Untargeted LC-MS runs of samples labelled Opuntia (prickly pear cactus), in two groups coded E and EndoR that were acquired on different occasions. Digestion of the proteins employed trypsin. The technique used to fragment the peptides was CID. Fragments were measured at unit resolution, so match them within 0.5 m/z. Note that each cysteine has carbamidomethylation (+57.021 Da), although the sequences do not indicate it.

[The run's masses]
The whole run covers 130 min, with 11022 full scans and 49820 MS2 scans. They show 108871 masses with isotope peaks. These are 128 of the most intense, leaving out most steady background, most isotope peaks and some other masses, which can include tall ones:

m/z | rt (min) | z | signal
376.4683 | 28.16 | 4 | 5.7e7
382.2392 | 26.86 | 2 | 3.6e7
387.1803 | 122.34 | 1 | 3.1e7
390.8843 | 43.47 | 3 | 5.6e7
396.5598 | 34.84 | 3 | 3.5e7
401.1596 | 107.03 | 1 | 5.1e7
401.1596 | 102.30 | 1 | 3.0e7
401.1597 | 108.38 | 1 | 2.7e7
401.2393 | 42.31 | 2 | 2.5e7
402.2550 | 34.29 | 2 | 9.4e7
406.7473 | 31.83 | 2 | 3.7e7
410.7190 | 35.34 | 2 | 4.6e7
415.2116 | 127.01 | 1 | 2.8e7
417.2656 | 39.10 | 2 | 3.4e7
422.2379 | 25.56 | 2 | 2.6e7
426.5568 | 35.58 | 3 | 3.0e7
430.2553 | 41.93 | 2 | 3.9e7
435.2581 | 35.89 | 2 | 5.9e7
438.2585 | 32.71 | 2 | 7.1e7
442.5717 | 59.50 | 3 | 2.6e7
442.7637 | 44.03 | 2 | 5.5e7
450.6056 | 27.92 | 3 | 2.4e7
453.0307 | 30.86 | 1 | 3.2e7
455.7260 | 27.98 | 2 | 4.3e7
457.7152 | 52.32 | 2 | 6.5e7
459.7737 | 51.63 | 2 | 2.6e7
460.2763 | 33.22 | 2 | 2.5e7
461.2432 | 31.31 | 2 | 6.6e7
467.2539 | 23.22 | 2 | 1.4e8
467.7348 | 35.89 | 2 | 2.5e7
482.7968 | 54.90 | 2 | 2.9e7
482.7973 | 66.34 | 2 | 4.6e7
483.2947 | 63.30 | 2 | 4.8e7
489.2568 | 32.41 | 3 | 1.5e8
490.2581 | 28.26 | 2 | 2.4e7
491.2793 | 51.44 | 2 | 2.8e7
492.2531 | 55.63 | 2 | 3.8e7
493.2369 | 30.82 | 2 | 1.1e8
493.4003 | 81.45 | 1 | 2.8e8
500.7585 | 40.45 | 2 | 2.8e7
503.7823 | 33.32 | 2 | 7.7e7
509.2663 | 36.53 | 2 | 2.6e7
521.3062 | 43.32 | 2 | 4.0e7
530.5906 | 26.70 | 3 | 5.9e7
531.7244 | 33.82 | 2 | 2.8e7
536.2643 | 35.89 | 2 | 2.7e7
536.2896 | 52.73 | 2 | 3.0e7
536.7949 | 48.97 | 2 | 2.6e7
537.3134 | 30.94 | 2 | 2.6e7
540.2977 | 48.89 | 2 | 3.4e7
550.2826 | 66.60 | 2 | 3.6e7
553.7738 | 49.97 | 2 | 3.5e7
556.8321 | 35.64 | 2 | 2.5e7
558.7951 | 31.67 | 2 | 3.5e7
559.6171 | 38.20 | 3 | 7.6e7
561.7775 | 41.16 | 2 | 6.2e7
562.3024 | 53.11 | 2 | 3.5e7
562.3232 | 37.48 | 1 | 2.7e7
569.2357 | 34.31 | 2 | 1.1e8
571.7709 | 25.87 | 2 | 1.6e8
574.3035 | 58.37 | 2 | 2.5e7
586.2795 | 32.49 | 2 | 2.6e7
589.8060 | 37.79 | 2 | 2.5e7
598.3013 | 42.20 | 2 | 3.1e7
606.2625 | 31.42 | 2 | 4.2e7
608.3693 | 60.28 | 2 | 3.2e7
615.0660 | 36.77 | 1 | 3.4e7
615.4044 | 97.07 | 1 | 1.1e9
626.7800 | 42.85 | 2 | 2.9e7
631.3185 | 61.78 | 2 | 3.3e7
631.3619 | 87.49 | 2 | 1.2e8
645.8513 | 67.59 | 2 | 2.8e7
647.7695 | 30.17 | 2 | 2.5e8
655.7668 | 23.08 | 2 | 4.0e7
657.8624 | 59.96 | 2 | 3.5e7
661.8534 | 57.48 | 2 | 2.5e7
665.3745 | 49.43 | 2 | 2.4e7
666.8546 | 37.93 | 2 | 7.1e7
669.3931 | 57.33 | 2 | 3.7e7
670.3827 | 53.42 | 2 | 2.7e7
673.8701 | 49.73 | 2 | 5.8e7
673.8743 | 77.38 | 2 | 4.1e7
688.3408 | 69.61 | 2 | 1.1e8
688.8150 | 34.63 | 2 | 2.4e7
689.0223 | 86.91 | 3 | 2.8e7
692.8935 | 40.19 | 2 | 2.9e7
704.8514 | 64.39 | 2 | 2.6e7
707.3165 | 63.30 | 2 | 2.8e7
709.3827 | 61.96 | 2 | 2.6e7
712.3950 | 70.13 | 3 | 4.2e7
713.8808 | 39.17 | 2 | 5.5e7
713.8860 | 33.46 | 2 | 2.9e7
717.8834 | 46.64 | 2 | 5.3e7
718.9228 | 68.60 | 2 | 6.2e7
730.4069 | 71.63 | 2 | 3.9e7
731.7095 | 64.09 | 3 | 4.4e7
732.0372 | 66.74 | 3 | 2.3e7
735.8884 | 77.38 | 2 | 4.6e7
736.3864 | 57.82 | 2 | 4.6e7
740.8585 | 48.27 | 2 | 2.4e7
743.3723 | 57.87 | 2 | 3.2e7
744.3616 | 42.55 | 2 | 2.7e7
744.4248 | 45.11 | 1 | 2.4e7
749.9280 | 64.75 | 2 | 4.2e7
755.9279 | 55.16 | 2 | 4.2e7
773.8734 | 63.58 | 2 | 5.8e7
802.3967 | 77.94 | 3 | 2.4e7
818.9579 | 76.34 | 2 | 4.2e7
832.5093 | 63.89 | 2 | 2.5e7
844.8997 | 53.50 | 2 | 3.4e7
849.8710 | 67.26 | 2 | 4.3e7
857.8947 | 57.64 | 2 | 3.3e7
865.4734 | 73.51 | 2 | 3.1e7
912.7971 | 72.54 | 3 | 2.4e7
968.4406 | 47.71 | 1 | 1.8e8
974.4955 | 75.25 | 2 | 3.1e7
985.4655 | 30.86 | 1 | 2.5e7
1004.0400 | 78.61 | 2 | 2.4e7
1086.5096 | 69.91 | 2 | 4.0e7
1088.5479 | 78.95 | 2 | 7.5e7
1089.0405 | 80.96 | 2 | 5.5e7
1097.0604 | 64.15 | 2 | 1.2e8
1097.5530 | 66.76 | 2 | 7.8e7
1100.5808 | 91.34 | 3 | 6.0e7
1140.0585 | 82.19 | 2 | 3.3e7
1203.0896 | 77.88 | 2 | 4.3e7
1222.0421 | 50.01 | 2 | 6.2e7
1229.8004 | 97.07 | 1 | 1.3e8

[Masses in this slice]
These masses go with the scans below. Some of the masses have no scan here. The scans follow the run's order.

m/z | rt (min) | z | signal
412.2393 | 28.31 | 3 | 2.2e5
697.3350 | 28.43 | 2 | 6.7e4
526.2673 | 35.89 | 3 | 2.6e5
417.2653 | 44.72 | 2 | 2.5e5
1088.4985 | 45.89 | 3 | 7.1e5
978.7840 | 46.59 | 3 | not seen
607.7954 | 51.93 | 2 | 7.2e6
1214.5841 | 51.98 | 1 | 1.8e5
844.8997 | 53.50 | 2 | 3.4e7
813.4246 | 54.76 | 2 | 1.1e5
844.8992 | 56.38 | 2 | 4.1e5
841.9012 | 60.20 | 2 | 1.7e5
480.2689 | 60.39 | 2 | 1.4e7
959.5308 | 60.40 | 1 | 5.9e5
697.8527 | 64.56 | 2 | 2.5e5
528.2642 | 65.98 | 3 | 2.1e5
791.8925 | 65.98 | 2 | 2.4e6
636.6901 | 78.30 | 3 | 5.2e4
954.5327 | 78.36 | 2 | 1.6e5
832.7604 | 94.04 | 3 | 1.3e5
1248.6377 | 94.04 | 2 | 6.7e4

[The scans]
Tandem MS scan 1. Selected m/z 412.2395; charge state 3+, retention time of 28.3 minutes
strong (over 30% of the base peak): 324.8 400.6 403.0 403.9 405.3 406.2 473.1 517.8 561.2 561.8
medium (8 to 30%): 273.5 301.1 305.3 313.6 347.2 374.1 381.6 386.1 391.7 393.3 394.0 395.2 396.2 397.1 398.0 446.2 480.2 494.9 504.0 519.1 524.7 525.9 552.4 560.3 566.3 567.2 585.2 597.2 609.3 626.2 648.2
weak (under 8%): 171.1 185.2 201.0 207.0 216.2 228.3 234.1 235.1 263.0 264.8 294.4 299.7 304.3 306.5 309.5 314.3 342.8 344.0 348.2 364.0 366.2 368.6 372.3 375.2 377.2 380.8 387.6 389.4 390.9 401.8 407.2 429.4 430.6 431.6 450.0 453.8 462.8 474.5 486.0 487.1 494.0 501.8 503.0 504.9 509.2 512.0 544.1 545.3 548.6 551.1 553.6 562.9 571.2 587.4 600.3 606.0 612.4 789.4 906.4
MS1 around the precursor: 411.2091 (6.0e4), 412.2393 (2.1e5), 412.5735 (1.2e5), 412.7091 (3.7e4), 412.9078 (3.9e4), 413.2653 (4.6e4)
Labelled peaks: y(2) +SK = 234.1, y(3) +I = 347.2, y(4) +V = 446.2, y(5) +Y = 609.3, y(7)^2 +AE = 405.3, y(9)^2 +KP = 517.8, y(10)^2 +S = 561.2, b(6) = 626.2, b(6)^2 = 313.6, b(7) +Y = 789.4, b(7)^2 = 395.2, a(3) = 301.1, precursor-H2O^3 = 406.2
Match: LSKPAEYVISK (0.50); or ISKPAEYVISK (0.50)

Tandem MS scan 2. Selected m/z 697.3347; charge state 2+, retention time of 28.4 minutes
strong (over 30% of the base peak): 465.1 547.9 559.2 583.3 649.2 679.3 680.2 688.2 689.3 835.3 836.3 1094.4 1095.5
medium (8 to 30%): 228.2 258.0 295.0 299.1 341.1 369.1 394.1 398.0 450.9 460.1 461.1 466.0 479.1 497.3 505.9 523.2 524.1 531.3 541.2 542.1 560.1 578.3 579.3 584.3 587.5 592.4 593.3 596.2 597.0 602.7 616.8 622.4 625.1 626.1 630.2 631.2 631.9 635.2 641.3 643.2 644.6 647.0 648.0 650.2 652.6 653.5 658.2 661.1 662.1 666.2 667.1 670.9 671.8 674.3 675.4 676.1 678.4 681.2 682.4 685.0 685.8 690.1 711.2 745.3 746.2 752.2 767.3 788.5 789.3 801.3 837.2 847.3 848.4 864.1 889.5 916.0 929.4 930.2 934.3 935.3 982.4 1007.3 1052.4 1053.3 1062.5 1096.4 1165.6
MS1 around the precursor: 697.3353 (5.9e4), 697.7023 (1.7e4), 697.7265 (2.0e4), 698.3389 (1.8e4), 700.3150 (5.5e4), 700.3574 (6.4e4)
Labelled peaks: y(3) +SCK = 394.1, y(4) +A = 465.1, y(5) +L = 578.3, y(6) +A = 649.2, y(8) +N[+0.9840]A = 835.3, y(9) +V = 934.3, y(10) +Q = 1062.5, b(4) = 460.1, b(5) +V = 559.2, b(6) +N[+0.9840] = 674.3, b(7) +A = 745.3, b(9) +AL = 929.4, b(5)-H2O = 541.2, b(5)-NH3 = 542.1, b(10)-H2O = 982.4, precursor-H2O^2 = 688.2, y(4) 13C = 466.0, y(5) 13C = 579.3, y(6) 13C = 650.2, y(8) 13C = 836.3, y(9) 13C = 935.3
Match: TTEQVN[+0.9840]AALASCK (0.99)

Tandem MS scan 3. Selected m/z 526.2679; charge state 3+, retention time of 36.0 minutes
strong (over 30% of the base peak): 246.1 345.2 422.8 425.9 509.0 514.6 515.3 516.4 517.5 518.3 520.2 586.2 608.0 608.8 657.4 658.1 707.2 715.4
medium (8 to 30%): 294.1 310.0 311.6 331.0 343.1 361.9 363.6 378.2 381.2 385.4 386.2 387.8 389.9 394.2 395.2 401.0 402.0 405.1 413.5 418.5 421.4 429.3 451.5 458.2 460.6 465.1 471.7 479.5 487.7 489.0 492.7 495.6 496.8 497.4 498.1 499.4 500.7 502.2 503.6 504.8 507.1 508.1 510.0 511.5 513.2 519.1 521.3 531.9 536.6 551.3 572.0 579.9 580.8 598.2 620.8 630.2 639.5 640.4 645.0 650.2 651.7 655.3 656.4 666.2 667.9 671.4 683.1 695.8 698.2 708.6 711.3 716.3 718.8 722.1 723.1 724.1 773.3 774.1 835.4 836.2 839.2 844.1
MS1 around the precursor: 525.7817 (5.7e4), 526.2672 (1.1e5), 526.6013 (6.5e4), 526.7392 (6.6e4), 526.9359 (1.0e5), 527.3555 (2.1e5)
Labelled peaks: y(2) +VK = 246.1, y(3) +V = 345.2, y(5) +QL = 586.2, y(6) +E = 715.4, y(10)^2 = 579.9, y(12)^2 +MT = 695.8, y(4) or y(8)^2 = 458.2, precursor-H2O^3 = 520.2
Match: EGMTKDEAEQLVVK (0.90)

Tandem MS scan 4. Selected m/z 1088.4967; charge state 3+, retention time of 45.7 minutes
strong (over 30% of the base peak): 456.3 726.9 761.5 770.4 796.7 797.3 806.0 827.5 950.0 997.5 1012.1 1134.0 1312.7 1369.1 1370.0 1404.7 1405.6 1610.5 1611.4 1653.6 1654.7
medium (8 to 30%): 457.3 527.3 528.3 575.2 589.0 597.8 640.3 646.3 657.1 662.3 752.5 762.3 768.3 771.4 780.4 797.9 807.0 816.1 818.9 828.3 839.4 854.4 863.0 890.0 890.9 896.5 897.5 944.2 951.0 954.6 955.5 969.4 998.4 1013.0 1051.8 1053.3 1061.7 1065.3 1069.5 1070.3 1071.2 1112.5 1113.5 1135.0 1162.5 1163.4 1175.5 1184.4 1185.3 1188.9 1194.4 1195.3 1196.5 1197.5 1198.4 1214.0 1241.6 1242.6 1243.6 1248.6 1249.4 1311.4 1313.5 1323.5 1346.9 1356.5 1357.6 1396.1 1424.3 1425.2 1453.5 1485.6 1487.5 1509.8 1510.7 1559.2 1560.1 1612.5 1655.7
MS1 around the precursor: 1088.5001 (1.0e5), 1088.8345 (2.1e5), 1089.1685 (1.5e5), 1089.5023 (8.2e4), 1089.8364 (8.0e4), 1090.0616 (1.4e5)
Labelled peaks: y(4) = 456.3, y(5) +A = 527.3, y(6) +I = 640.3, y(7) +Q = 768.3, y(8) +A = 839.4, y(9) +G = 896.5, y(10) +T = 997.5, y(11) +D = 1112.5, y(12) +E = 1241.6, y(13) +D = 1356.5, y(14) +E = 1485.6, y(16) +PA = 1653.6, y(16)^2 = 827.5, y(17)^2 +A = 863.0, y(23)^2 = 1242.6, y(26)^2 +PEH = 1424.3, y(26)^3 = 950.0, b(9) = 1065.3, b(10) +E = 1194.4, b(10)^2 = 597.8, b(11) +E = 1323.5, b(11)^2 = 662.3, b(12)^2 +E = 726.9, b(13)^2 +S = 770.4, b(14) +A = 1610.5, b(14)^2 = 806.0, b(15)^2 +P = 854.4, b(16)^2 +A = 890.0, b(17)^2 +E = 954.6, b(18)^2 +D = 1012.1, b(20)^2 +ED = 1134.0, b(21)^2 +T = 1184.4, b(23)^2 +GA = 1248.6, b(24)^2 +Q = 1312.7, b(25)^2 +I = 1369.1, b(26)^2 +A = 1404.7, b(27)^2 +P = 1453.5, b(28)^2 +I = 1509.8, b(29)^2 +V = 1559.2, b(21)-H2O^2 = 1175.5, y(4) 13C = 457.3, y(5) 13C = 528.3, y(10) 13C = 998.4, y(11) 13C = 1113.5, b(10) 13C = 1195.3, y(13) 13C = 1357.6, b(14) 13C = 1611.4, y(16) 13C = 1654.7
Match: [+42.0106]-ASTDPEHREEEESAPAEDEDTGAQIAPIVK (0.99)

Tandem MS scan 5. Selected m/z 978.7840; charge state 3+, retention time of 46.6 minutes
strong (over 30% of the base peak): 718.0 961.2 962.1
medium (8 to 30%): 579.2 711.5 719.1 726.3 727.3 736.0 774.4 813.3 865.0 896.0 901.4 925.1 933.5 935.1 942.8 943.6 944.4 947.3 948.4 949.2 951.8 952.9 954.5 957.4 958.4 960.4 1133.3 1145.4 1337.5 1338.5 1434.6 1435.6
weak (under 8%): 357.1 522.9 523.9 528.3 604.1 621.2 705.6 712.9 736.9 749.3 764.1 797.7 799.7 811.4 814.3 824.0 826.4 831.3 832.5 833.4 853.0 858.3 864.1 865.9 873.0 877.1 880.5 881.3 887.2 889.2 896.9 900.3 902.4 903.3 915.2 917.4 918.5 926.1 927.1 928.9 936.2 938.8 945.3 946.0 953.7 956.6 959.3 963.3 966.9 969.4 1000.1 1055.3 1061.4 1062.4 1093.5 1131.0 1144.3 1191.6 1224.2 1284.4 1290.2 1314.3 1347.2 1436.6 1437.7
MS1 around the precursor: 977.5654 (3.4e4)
Labelled peaks: y(3) +IPK = 357.1, y(7) = 726.3, y(8) +S = 813.3, y(9) +S = 900.3, y(19)^2 = 951.8, b(19)^2 = 896.0, b(20)-H2O^2 = 944.4, y(8) 13C = 814.3
Match: VESSSPEGN[+0.9840]GSVTSTAEGIDESSPQGSIPK (0.60)

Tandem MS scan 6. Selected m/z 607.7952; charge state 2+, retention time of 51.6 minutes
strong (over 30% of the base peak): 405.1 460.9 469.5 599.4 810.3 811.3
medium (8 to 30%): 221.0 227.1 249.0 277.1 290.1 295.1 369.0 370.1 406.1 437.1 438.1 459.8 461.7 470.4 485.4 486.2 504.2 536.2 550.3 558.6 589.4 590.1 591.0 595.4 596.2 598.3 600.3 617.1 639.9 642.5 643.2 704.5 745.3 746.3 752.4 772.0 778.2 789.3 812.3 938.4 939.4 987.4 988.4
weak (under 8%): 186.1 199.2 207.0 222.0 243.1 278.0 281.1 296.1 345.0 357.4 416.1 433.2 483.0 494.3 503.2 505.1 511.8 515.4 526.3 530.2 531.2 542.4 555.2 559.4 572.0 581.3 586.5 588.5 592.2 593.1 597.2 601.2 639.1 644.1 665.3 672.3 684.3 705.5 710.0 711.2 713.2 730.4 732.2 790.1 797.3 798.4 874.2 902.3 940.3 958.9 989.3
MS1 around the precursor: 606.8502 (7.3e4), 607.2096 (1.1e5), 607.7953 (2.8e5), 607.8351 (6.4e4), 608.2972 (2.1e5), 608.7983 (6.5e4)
Labelled peaks: y(2) +DR = 290.1, y(3) +F = 437.1, y(4) +L = 550.3, y(5) +Y = 713.2, y(6) +P = 810.3, y(7) +Q = 938.4, y(7)^2 = 469.5, b(2) +FE = 277.1, b(3) +Q = 405.1, b(5) +PY = 665.3, b(6) +L = 778.2, y(7)-H2O^2 = 460.9, a(2) = 249.0, b(3) 13C = 406.1, y(3) 13C = 438.1, y(7) 13C = 939.4
Match: FEQPYLFDR (0.98)

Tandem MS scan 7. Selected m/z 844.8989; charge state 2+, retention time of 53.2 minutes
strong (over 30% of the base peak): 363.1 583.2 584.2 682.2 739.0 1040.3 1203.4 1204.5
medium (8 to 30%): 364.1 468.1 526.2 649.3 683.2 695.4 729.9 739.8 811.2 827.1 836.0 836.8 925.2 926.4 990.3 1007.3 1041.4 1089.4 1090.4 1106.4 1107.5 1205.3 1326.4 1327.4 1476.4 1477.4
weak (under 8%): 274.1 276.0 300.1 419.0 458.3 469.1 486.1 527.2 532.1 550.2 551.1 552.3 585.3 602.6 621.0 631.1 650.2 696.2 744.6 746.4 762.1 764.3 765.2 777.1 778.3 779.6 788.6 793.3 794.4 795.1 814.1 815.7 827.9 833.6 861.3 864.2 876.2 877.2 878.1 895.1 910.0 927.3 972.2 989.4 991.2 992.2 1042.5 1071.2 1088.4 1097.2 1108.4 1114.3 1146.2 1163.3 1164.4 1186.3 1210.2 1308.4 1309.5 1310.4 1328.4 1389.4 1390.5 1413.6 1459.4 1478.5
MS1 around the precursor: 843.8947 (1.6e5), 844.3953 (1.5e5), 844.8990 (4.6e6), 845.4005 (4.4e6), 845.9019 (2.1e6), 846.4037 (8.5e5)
Labelled peaks: y(2) +TR = 276.0, y(3) +S = 363.1, y(4) +Y = 526.2, y(5) +G = 583.2, y(6) +V = 682.2, y(7) +E = 811.2, y(8) +N = 925.2, y(9) +D = 1040.3, y(10) +Y = 1203.4, y(11)^2 +W = 695.4, y(12) +S = 1476.4, y(12)^2 = 739.0, b(3) +LVS = 300.1, b(4) +W = 486.1, b(5) +Y = 649.3, b(6) +D = 764.3, b(8) +NE = 1007.3, b(9) +V = 1106.4, b(10) +G = 1163.3, b(11) +Y = 1326.4, b(12) +S = 1413.6, y(7)-H2O = 793.3, y(12)-H2O^2 = 729.9, b(4)-H2O = 468.1, b(6)-H2O = 746.4, b(7)-NH3 = 861.3, b(8)-H2O = 989.4, b(8)-NH3 = 990.3, b(9)-H2O = 1088.4, b(9)-NH3 = 1089.4, b(11)-NH3 = 1309.5, a(4) = 458.3, precursor-H2O^2 = 836.0, y(3) 13C = 364.1, b(4)-H2O 13C = 469.1, y(4) 13C = 527.2, y(5) 13C = 584.2, b(5) 13C = 650.2, y(6) 13C = 683.2, y(7)-H2O 13C = 794.4, y(8) 13C = 926.4, b(8)-NH3 13C = 991.2, y(9) 13C = 1041.4, b(10) 13C = 1164.4, y(10) 13C = 1204.5, b(11)-NH3 13C = 1310.4
Match: LVSWYDNEVGYSTR (0.99)

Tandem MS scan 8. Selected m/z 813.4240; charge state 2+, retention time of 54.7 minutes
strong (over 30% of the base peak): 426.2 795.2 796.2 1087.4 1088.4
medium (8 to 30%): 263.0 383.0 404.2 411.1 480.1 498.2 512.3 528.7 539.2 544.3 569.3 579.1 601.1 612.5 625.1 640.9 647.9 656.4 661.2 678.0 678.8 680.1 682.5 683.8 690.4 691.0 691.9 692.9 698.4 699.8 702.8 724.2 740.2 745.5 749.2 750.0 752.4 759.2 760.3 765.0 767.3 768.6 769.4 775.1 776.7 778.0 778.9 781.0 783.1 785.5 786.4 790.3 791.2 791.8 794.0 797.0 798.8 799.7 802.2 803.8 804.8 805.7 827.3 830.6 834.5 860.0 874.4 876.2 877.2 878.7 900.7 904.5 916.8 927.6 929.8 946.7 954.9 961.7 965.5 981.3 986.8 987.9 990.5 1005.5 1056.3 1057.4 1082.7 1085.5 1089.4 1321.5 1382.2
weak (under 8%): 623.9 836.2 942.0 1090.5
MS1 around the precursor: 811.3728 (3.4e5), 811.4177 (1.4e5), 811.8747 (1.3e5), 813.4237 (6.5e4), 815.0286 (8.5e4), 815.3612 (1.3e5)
Labelled peaks: y(4) = 404.2, y(6) +EQ = 661.2, y(7) +E = 790.3, y(8) +S = 877.2, y(9) +L = 990.5, y(10) +P = 1087.4, b(2) +VY = 263.0, b(3) +Y = 426.2, b(4) +L = 539.2, b(6) +PL = 749.2, b(7) +S = 836.2, b(8) +E = 965.5, b(11) +EQV = 1321.5, y(10) 13C = 1088.4
Match: VYYLPLSEEQVSAK (0.99)

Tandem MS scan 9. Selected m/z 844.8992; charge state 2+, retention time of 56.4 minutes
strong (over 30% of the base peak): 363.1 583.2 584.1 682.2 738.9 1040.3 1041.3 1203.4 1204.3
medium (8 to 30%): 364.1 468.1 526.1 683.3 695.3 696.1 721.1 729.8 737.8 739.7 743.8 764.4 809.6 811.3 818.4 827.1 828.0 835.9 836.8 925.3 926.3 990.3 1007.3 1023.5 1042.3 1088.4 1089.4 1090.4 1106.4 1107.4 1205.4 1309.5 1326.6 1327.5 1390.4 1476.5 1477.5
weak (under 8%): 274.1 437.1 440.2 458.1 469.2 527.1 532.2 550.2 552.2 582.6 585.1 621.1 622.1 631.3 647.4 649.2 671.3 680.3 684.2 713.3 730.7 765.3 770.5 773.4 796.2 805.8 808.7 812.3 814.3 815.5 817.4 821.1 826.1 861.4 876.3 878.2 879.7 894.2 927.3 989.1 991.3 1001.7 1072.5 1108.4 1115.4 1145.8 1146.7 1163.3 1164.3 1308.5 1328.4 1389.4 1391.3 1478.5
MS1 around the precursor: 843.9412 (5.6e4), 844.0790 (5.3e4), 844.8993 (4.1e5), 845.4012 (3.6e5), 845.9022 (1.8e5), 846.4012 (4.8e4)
Same precursor as scan 7, but 3 min later. Recurring here: scan 7's y(6), y(7), y(8), y(9), y(10), y(11)^2, y(12) and y(12)^2.
Labelled peaks: y(3) +STR = 363.1, y(4) +Y = 526.1, y(5) +G = 583.2, y(6) +V = 682.2, y(7) +E = 811.3, y(8) +N = 925.3, y(9) +D = 1040.3, y(10) +Y = 1203.4, y(11)^2 +W = 695.3, y(12) +S = 1476.5, y(12)^2 = 738.9, b(5) = 649.2, b(7) +DN = 878.2, b(8) +E = 1007.3, b(9) +V = 1106.4, b(10) +G = 1163.3, b(11) +Y = 1326.6, y(12)-H2O^2 = 729.8, b(4)-H2O = 468.1, b(5)-H2O = 631.3, b(8)-NH3 = 990.3, b(9)-H2O = 1088.4, b(9)-NH3 = 1089.4, b(11)-H2O = 1308.5, b(11)-NH3 = 1309.5, a(4) = 458.1, a(5) = 621.1, precursor-H2O^2 = 835.9, y(3) 13C = 364.1, y(4) 13C = 527.1, y(5) 13C = 584.1, y(6) 13C = 683.3, y(7) 13C = 812.3, b(8)-NH3 13C = 991.3, b(9)-NH3 13C = 1090.4, b(9) 13C = 1107.4, y(10) 13C = 1204.3, b(11) 13C = 1327.5, y(12) 13C = 1477.5
Match: LVSWYDNEVGYSTR (0.99)

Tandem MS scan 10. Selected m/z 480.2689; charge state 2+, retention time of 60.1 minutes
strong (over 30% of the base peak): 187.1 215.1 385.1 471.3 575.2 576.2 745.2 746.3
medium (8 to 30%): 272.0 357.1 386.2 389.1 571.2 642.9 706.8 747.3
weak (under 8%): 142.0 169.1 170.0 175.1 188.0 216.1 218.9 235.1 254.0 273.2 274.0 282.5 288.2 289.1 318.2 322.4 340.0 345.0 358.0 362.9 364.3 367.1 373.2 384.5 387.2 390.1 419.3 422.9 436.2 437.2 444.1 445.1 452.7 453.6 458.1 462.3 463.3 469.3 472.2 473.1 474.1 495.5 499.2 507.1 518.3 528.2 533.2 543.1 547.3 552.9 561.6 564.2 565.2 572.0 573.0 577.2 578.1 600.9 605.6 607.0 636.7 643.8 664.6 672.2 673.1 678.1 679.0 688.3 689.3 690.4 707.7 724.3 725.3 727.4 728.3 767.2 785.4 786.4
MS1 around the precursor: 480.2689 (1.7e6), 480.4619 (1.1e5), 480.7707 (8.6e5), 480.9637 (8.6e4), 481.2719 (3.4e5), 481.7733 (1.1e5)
Labelled peaks: y(1) +R = 175.1, y(3) +TL = 389.1, y(4) +W = 575.2, y(5) +L = 688.3, y(6) +G = 745.2, b(2) +DV = 215.1, b(3) +G = 272.0, b(4) +L = 385.1, b(5) +W = 571.2, b(6) +T = 672.2, b(7) +L = 785.4, b(4)-H2O = 367.1, a(2) = 187.1, a(4) = 357.1, precursor-H2O^2 = 471.3, b(4) 13C = 386.2, y(3) 13C = 390.1, b(5) 13C = 572.0, y(4) 13C = 576.2, b(6) 13C = 673.1, y(5) 13C = 689.3, y(6) 13C = 746.3, b(7) 13C = 786.4
Match: DVGLWTLR (0.99)

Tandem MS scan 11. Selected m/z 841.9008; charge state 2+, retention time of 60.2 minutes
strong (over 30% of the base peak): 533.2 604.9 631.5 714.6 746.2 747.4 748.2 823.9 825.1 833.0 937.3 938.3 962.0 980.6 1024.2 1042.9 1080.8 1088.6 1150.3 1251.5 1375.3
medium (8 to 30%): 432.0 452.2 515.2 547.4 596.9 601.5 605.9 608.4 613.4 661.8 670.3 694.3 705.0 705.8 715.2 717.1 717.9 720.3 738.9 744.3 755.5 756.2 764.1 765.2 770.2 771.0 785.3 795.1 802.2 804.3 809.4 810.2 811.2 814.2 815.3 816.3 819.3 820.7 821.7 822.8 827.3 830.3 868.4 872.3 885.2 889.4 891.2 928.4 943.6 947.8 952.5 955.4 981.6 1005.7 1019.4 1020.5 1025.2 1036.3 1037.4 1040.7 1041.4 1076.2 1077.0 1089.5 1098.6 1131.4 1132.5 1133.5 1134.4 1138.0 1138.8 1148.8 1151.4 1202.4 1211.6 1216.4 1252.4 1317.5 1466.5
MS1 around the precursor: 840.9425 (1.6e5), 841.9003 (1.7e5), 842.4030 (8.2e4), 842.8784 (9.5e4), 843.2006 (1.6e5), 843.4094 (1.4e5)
Labelled peaks: y(6) = 694.3, y(8) +NE = 937.3, y(9) +V = 1036.3, y(11) +TN = 1251.5, b(3) +[+42.0106]-M[+15.9949]EI = 432.0, b(4) +T = 533.2, b(6) +NV = 746.2, y(9)-NH3 = 1019.4, y(10)-NH3 = 1133.5, b(4)-H2O = 515.2, precursor-H2O^2 = 833.0, y(8) 13C = 938.3, y(9)-NH3 13C = 1020.5, y(9) 13C = 1037.4, y(11) 13C = 1252.4
Match: [+42.0106]-M[+15.9949]EITNVNEYEAIAK (0.90)

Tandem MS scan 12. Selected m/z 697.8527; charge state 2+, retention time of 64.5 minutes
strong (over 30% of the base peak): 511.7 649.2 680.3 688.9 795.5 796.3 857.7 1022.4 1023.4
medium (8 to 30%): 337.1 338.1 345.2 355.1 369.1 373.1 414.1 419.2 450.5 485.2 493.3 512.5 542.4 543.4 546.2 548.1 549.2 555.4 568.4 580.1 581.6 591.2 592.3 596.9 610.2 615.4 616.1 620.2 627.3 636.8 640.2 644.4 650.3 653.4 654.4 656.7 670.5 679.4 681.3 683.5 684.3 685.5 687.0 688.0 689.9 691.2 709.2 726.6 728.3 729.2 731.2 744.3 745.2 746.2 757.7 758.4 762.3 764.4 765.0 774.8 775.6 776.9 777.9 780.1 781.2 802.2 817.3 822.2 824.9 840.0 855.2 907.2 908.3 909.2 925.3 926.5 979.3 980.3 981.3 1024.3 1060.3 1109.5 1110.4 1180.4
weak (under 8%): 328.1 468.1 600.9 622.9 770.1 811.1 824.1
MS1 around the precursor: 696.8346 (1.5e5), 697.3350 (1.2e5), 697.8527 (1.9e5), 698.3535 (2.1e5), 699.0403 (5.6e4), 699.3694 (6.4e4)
Labelled peaks: y(3) +LMR = 419.2, y(4) +E = 548.1, y(5) +T = 649.2, y(6) +L = 762.3, y(7) +Y = 925.3, y(8) +P = 1022.4, y(8)^2 = 511.7, y(9) +S = 1109.5, y(10) +A = 1180.4, b(4) = 373.1, b(4)-H2O = 355.1, b(7)-H2O = 728.3, a(4) = 345.2, precursor-H2O^2 = 688.9, y(7) 13C = 926.5, y(8) 13C = 1023.4
Match: VDASPYLTELMR (0.99)

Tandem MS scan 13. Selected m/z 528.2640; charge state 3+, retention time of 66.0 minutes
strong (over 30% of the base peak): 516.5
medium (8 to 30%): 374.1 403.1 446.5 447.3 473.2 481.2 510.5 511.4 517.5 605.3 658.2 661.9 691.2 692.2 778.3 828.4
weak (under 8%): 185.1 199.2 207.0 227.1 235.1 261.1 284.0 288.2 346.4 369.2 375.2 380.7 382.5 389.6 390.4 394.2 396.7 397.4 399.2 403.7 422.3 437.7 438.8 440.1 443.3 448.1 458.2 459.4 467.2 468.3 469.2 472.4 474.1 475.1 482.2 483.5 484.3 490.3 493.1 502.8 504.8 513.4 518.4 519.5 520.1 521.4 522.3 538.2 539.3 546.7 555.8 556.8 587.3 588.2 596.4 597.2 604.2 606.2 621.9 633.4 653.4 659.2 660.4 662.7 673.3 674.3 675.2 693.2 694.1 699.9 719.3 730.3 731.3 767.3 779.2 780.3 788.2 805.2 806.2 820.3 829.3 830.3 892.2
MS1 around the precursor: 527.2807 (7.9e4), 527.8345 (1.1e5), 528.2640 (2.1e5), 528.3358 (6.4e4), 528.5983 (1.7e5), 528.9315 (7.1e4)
Labelled peaks: y(2) +NK = 261.1, y(3) +L = 374.1, y(4) +V = 473.2, y(5) +M = 604.2, y(6) +S = 691.2, y(7) +S = 778.3, y(7)^2 = 389.6, y(9)^2 +EI = 510.5, b(6) = 692.2, b(7) +I = 805.2, b(7)^2 = 403.1, b(11)^2 = 605.3, b(12)^2 +L = 661.9, b(9)-H2O^2 = 481.2, b(8)^2 or y(8)^2 = 446.5, y(3) 13C = 375.2, y(4) 13C = 474.1, b(6) 13C = 693.2, y(7) 13C = 779.2, b(7) 13C = 806.2
Match: QFSAEEISSMVLNK (0.98)

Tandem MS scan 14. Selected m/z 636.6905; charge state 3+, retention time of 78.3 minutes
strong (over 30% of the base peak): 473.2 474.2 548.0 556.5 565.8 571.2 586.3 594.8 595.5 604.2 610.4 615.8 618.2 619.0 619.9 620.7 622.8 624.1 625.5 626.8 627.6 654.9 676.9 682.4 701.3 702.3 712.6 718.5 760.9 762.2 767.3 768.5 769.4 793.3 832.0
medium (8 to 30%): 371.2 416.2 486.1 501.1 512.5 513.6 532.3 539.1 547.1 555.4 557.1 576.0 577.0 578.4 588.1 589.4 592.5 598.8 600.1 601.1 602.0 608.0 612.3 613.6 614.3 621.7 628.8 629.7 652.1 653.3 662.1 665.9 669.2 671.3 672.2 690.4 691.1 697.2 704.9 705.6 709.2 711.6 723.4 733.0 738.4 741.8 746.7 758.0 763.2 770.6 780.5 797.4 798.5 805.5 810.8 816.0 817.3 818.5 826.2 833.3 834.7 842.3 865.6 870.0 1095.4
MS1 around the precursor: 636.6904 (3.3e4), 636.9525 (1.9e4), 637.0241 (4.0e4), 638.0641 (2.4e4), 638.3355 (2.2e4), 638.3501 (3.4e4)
Labelled peaks: y(3) +IQR = 416.2, y(4) +G = 473.2, y(5) +I = 586.3, y(6) +D = 701.3, y(10)^2 = 556.5, y(12)^2 +IQ = 676.9, y(13)^2 +A = 712.6, y(14)^2 +N = 769.4, y(15)^2 +L = 826.2, b(4) = 371.2, b(7) +NAI = 669.2, b(11)^2 = 548.0, b(12)^2 +L = 604.2, b(13)^2 +D = 662.1, b(14)^2 +I = 718.5, y(4) 13C = 474.2
Match: DAALNAIQSPLLDIGIQR (0.99)

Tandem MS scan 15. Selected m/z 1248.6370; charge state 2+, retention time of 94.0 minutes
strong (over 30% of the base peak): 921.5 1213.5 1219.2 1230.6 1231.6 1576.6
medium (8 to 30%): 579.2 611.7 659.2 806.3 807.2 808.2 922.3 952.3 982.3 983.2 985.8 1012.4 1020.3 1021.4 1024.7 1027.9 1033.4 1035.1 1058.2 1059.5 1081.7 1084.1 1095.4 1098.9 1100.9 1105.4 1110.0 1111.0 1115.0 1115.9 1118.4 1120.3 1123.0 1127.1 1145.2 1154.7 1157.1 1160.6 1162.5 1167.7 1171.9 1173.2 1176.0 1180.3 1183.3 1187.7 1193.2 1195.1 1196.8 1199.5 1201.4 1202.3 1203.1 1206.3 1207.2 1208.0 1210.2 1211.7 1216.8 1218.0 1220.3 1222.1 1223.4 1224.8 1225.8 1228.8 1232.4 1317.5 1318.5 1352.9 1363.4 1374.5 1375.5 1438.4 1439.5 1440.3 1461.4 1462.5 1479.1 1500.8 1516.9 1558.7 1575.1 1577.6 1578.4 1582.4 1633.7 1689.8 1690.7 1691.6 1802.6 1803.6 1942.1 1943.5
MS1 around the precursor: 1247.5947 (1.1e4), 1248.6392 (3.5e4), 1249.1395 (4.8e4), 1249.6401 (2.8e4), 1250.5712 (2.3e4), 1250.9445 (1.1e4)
Labelled peaks: y(5) = 579.2, y(8) +GAV = 806.3, y(9) +D = 921.5, y(10) +V = 1020.3, y(12) +PL = 1230.6, y(13) +S = 1317.5, y(14) +G = 1374.5, y(16) +DS = 1576.6, y(17) +I = 1689.8, b(13) = 1363.4, y(12)-NH3 = 1213.5, b(10)-NH3 = 1105.4, b(11)-NH3 = 1162.5, b(15)-NH3 or y(16)-H2O = 1558.7, y(9) 13C = 922.3, y(10) 13C = 1021.4, y(13) 13C = 1318.5, y(16) 13C = 1577.6
Match: FGEVNFIIDSGSPLVDGAVDGFLK (0.99)

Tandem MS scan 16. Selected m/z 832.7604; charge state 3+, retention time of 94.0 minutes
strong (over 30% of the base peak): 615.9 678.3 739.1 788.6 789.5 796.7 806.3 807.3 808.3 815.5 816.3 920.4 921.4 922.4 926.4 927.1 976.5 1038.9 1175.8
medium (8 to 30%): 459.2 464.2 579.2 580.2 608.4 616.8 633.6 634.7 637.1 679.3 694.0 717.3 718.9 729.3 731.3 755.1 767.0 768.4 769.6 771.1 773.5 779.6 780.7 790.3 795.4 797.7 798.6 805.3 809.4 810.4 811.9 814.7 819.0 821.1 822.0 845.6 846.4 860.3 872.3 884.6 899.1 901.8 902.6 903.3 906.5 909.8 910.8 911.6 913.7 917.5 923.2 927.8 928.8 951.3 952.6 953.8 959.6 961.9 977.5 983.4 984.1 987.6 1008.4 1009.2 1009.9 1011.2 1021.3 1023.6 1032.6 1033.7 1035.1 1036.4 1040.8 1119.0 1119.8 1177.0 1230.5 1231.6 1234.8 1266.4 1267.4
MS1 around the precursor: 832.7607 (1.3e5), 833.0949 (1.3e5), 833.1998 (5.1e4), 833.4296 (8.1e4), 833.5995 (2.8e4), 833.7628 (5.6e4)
The same neutral mass as scan 15, in a different charge state and at about the same time. Recurring here: scan 15's y(5), y(8) and y(9).
Labelled peaks: y(4) = 464.2, y(5) +D = 579.2, y(6) +V = 678.3, y(8) +GA = 806.3, y(9) +D = 921.4, y(12)^2 +PLV = 615.9, y(17)^2 = 845.6, y(20)^2 +NFI = 1032.6, b(7) = 807.3, b(8) +I = 920.4, b(14)^2 = 739.1, b(15)^2 +V = 788.6, b(18)^2 +DGA = 909.8, b(19)^2 +V = 959.6, b(22)^2 +DGF = 1119.0, b(23)^2 +L = 1175.8, y(15)^2 or y(7)-H2O = 731.3, b(8)-NH3 or y(9)-H2O = 903.3, y(6) 13C = 679.3, b(7) 13C = 808.3, y(9) 13C = 922.4
Match: FGEVNFIIDSGSPLVDGAVDGFLK (0.90)

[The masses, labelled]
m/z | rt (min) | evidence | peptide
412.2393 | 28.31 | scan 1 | LSKPAEYVISK (I or L uncertain)
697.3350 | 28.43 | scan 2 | TTEQVN[+0.9840]AALASCK
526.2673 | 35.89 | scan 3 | EGMTKDEAEQLVVK
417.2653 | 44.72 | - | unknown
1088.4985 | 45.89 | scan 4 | [+42.0106]-ASTDPEHREEEESAPAEDEDTGAQIAPIVK
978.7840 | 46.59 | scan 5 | VESSSPEGN[+0.9840]GSVTSTAEGIDESSPQGSIPK (uncertain)
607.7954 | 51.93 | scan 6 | FEQPYLFDR
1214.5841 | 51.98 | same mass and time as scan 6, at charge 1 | FEQPYLFDR
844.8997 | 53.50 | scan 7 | LVSWYDNEVGYSTR
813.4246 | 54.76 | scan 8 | VYYLPLSEEQVSAK
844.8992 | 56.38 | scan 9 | LVSWYDNEVGYSTR
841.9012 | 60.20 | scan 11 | [+42.0106]-M[+15.9949]EITNVNEYEAIAK
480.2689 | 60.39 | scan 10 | DVGLWTLR
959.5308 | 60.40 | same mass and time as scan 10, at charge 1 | DVGLWTLR
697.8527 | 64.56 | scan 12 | VDASPYLTELMR
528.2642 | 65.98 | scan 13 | QFSAEEISSMVLNK
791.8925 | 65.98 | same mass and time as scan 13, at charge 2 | QFSAEEISSMVLNK
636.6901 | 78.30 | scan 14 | DAALNAIQSPLLDIGIQR
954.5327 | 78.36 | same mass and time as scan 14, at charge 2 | DAALNAIQSPLLDIGIQR
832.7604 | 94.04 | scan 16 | FGEVNFIIDSGSPLVDGAVDGFLK
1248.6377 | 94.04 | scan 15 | FGEVNFIIDSGSPLVDGAVDGFLK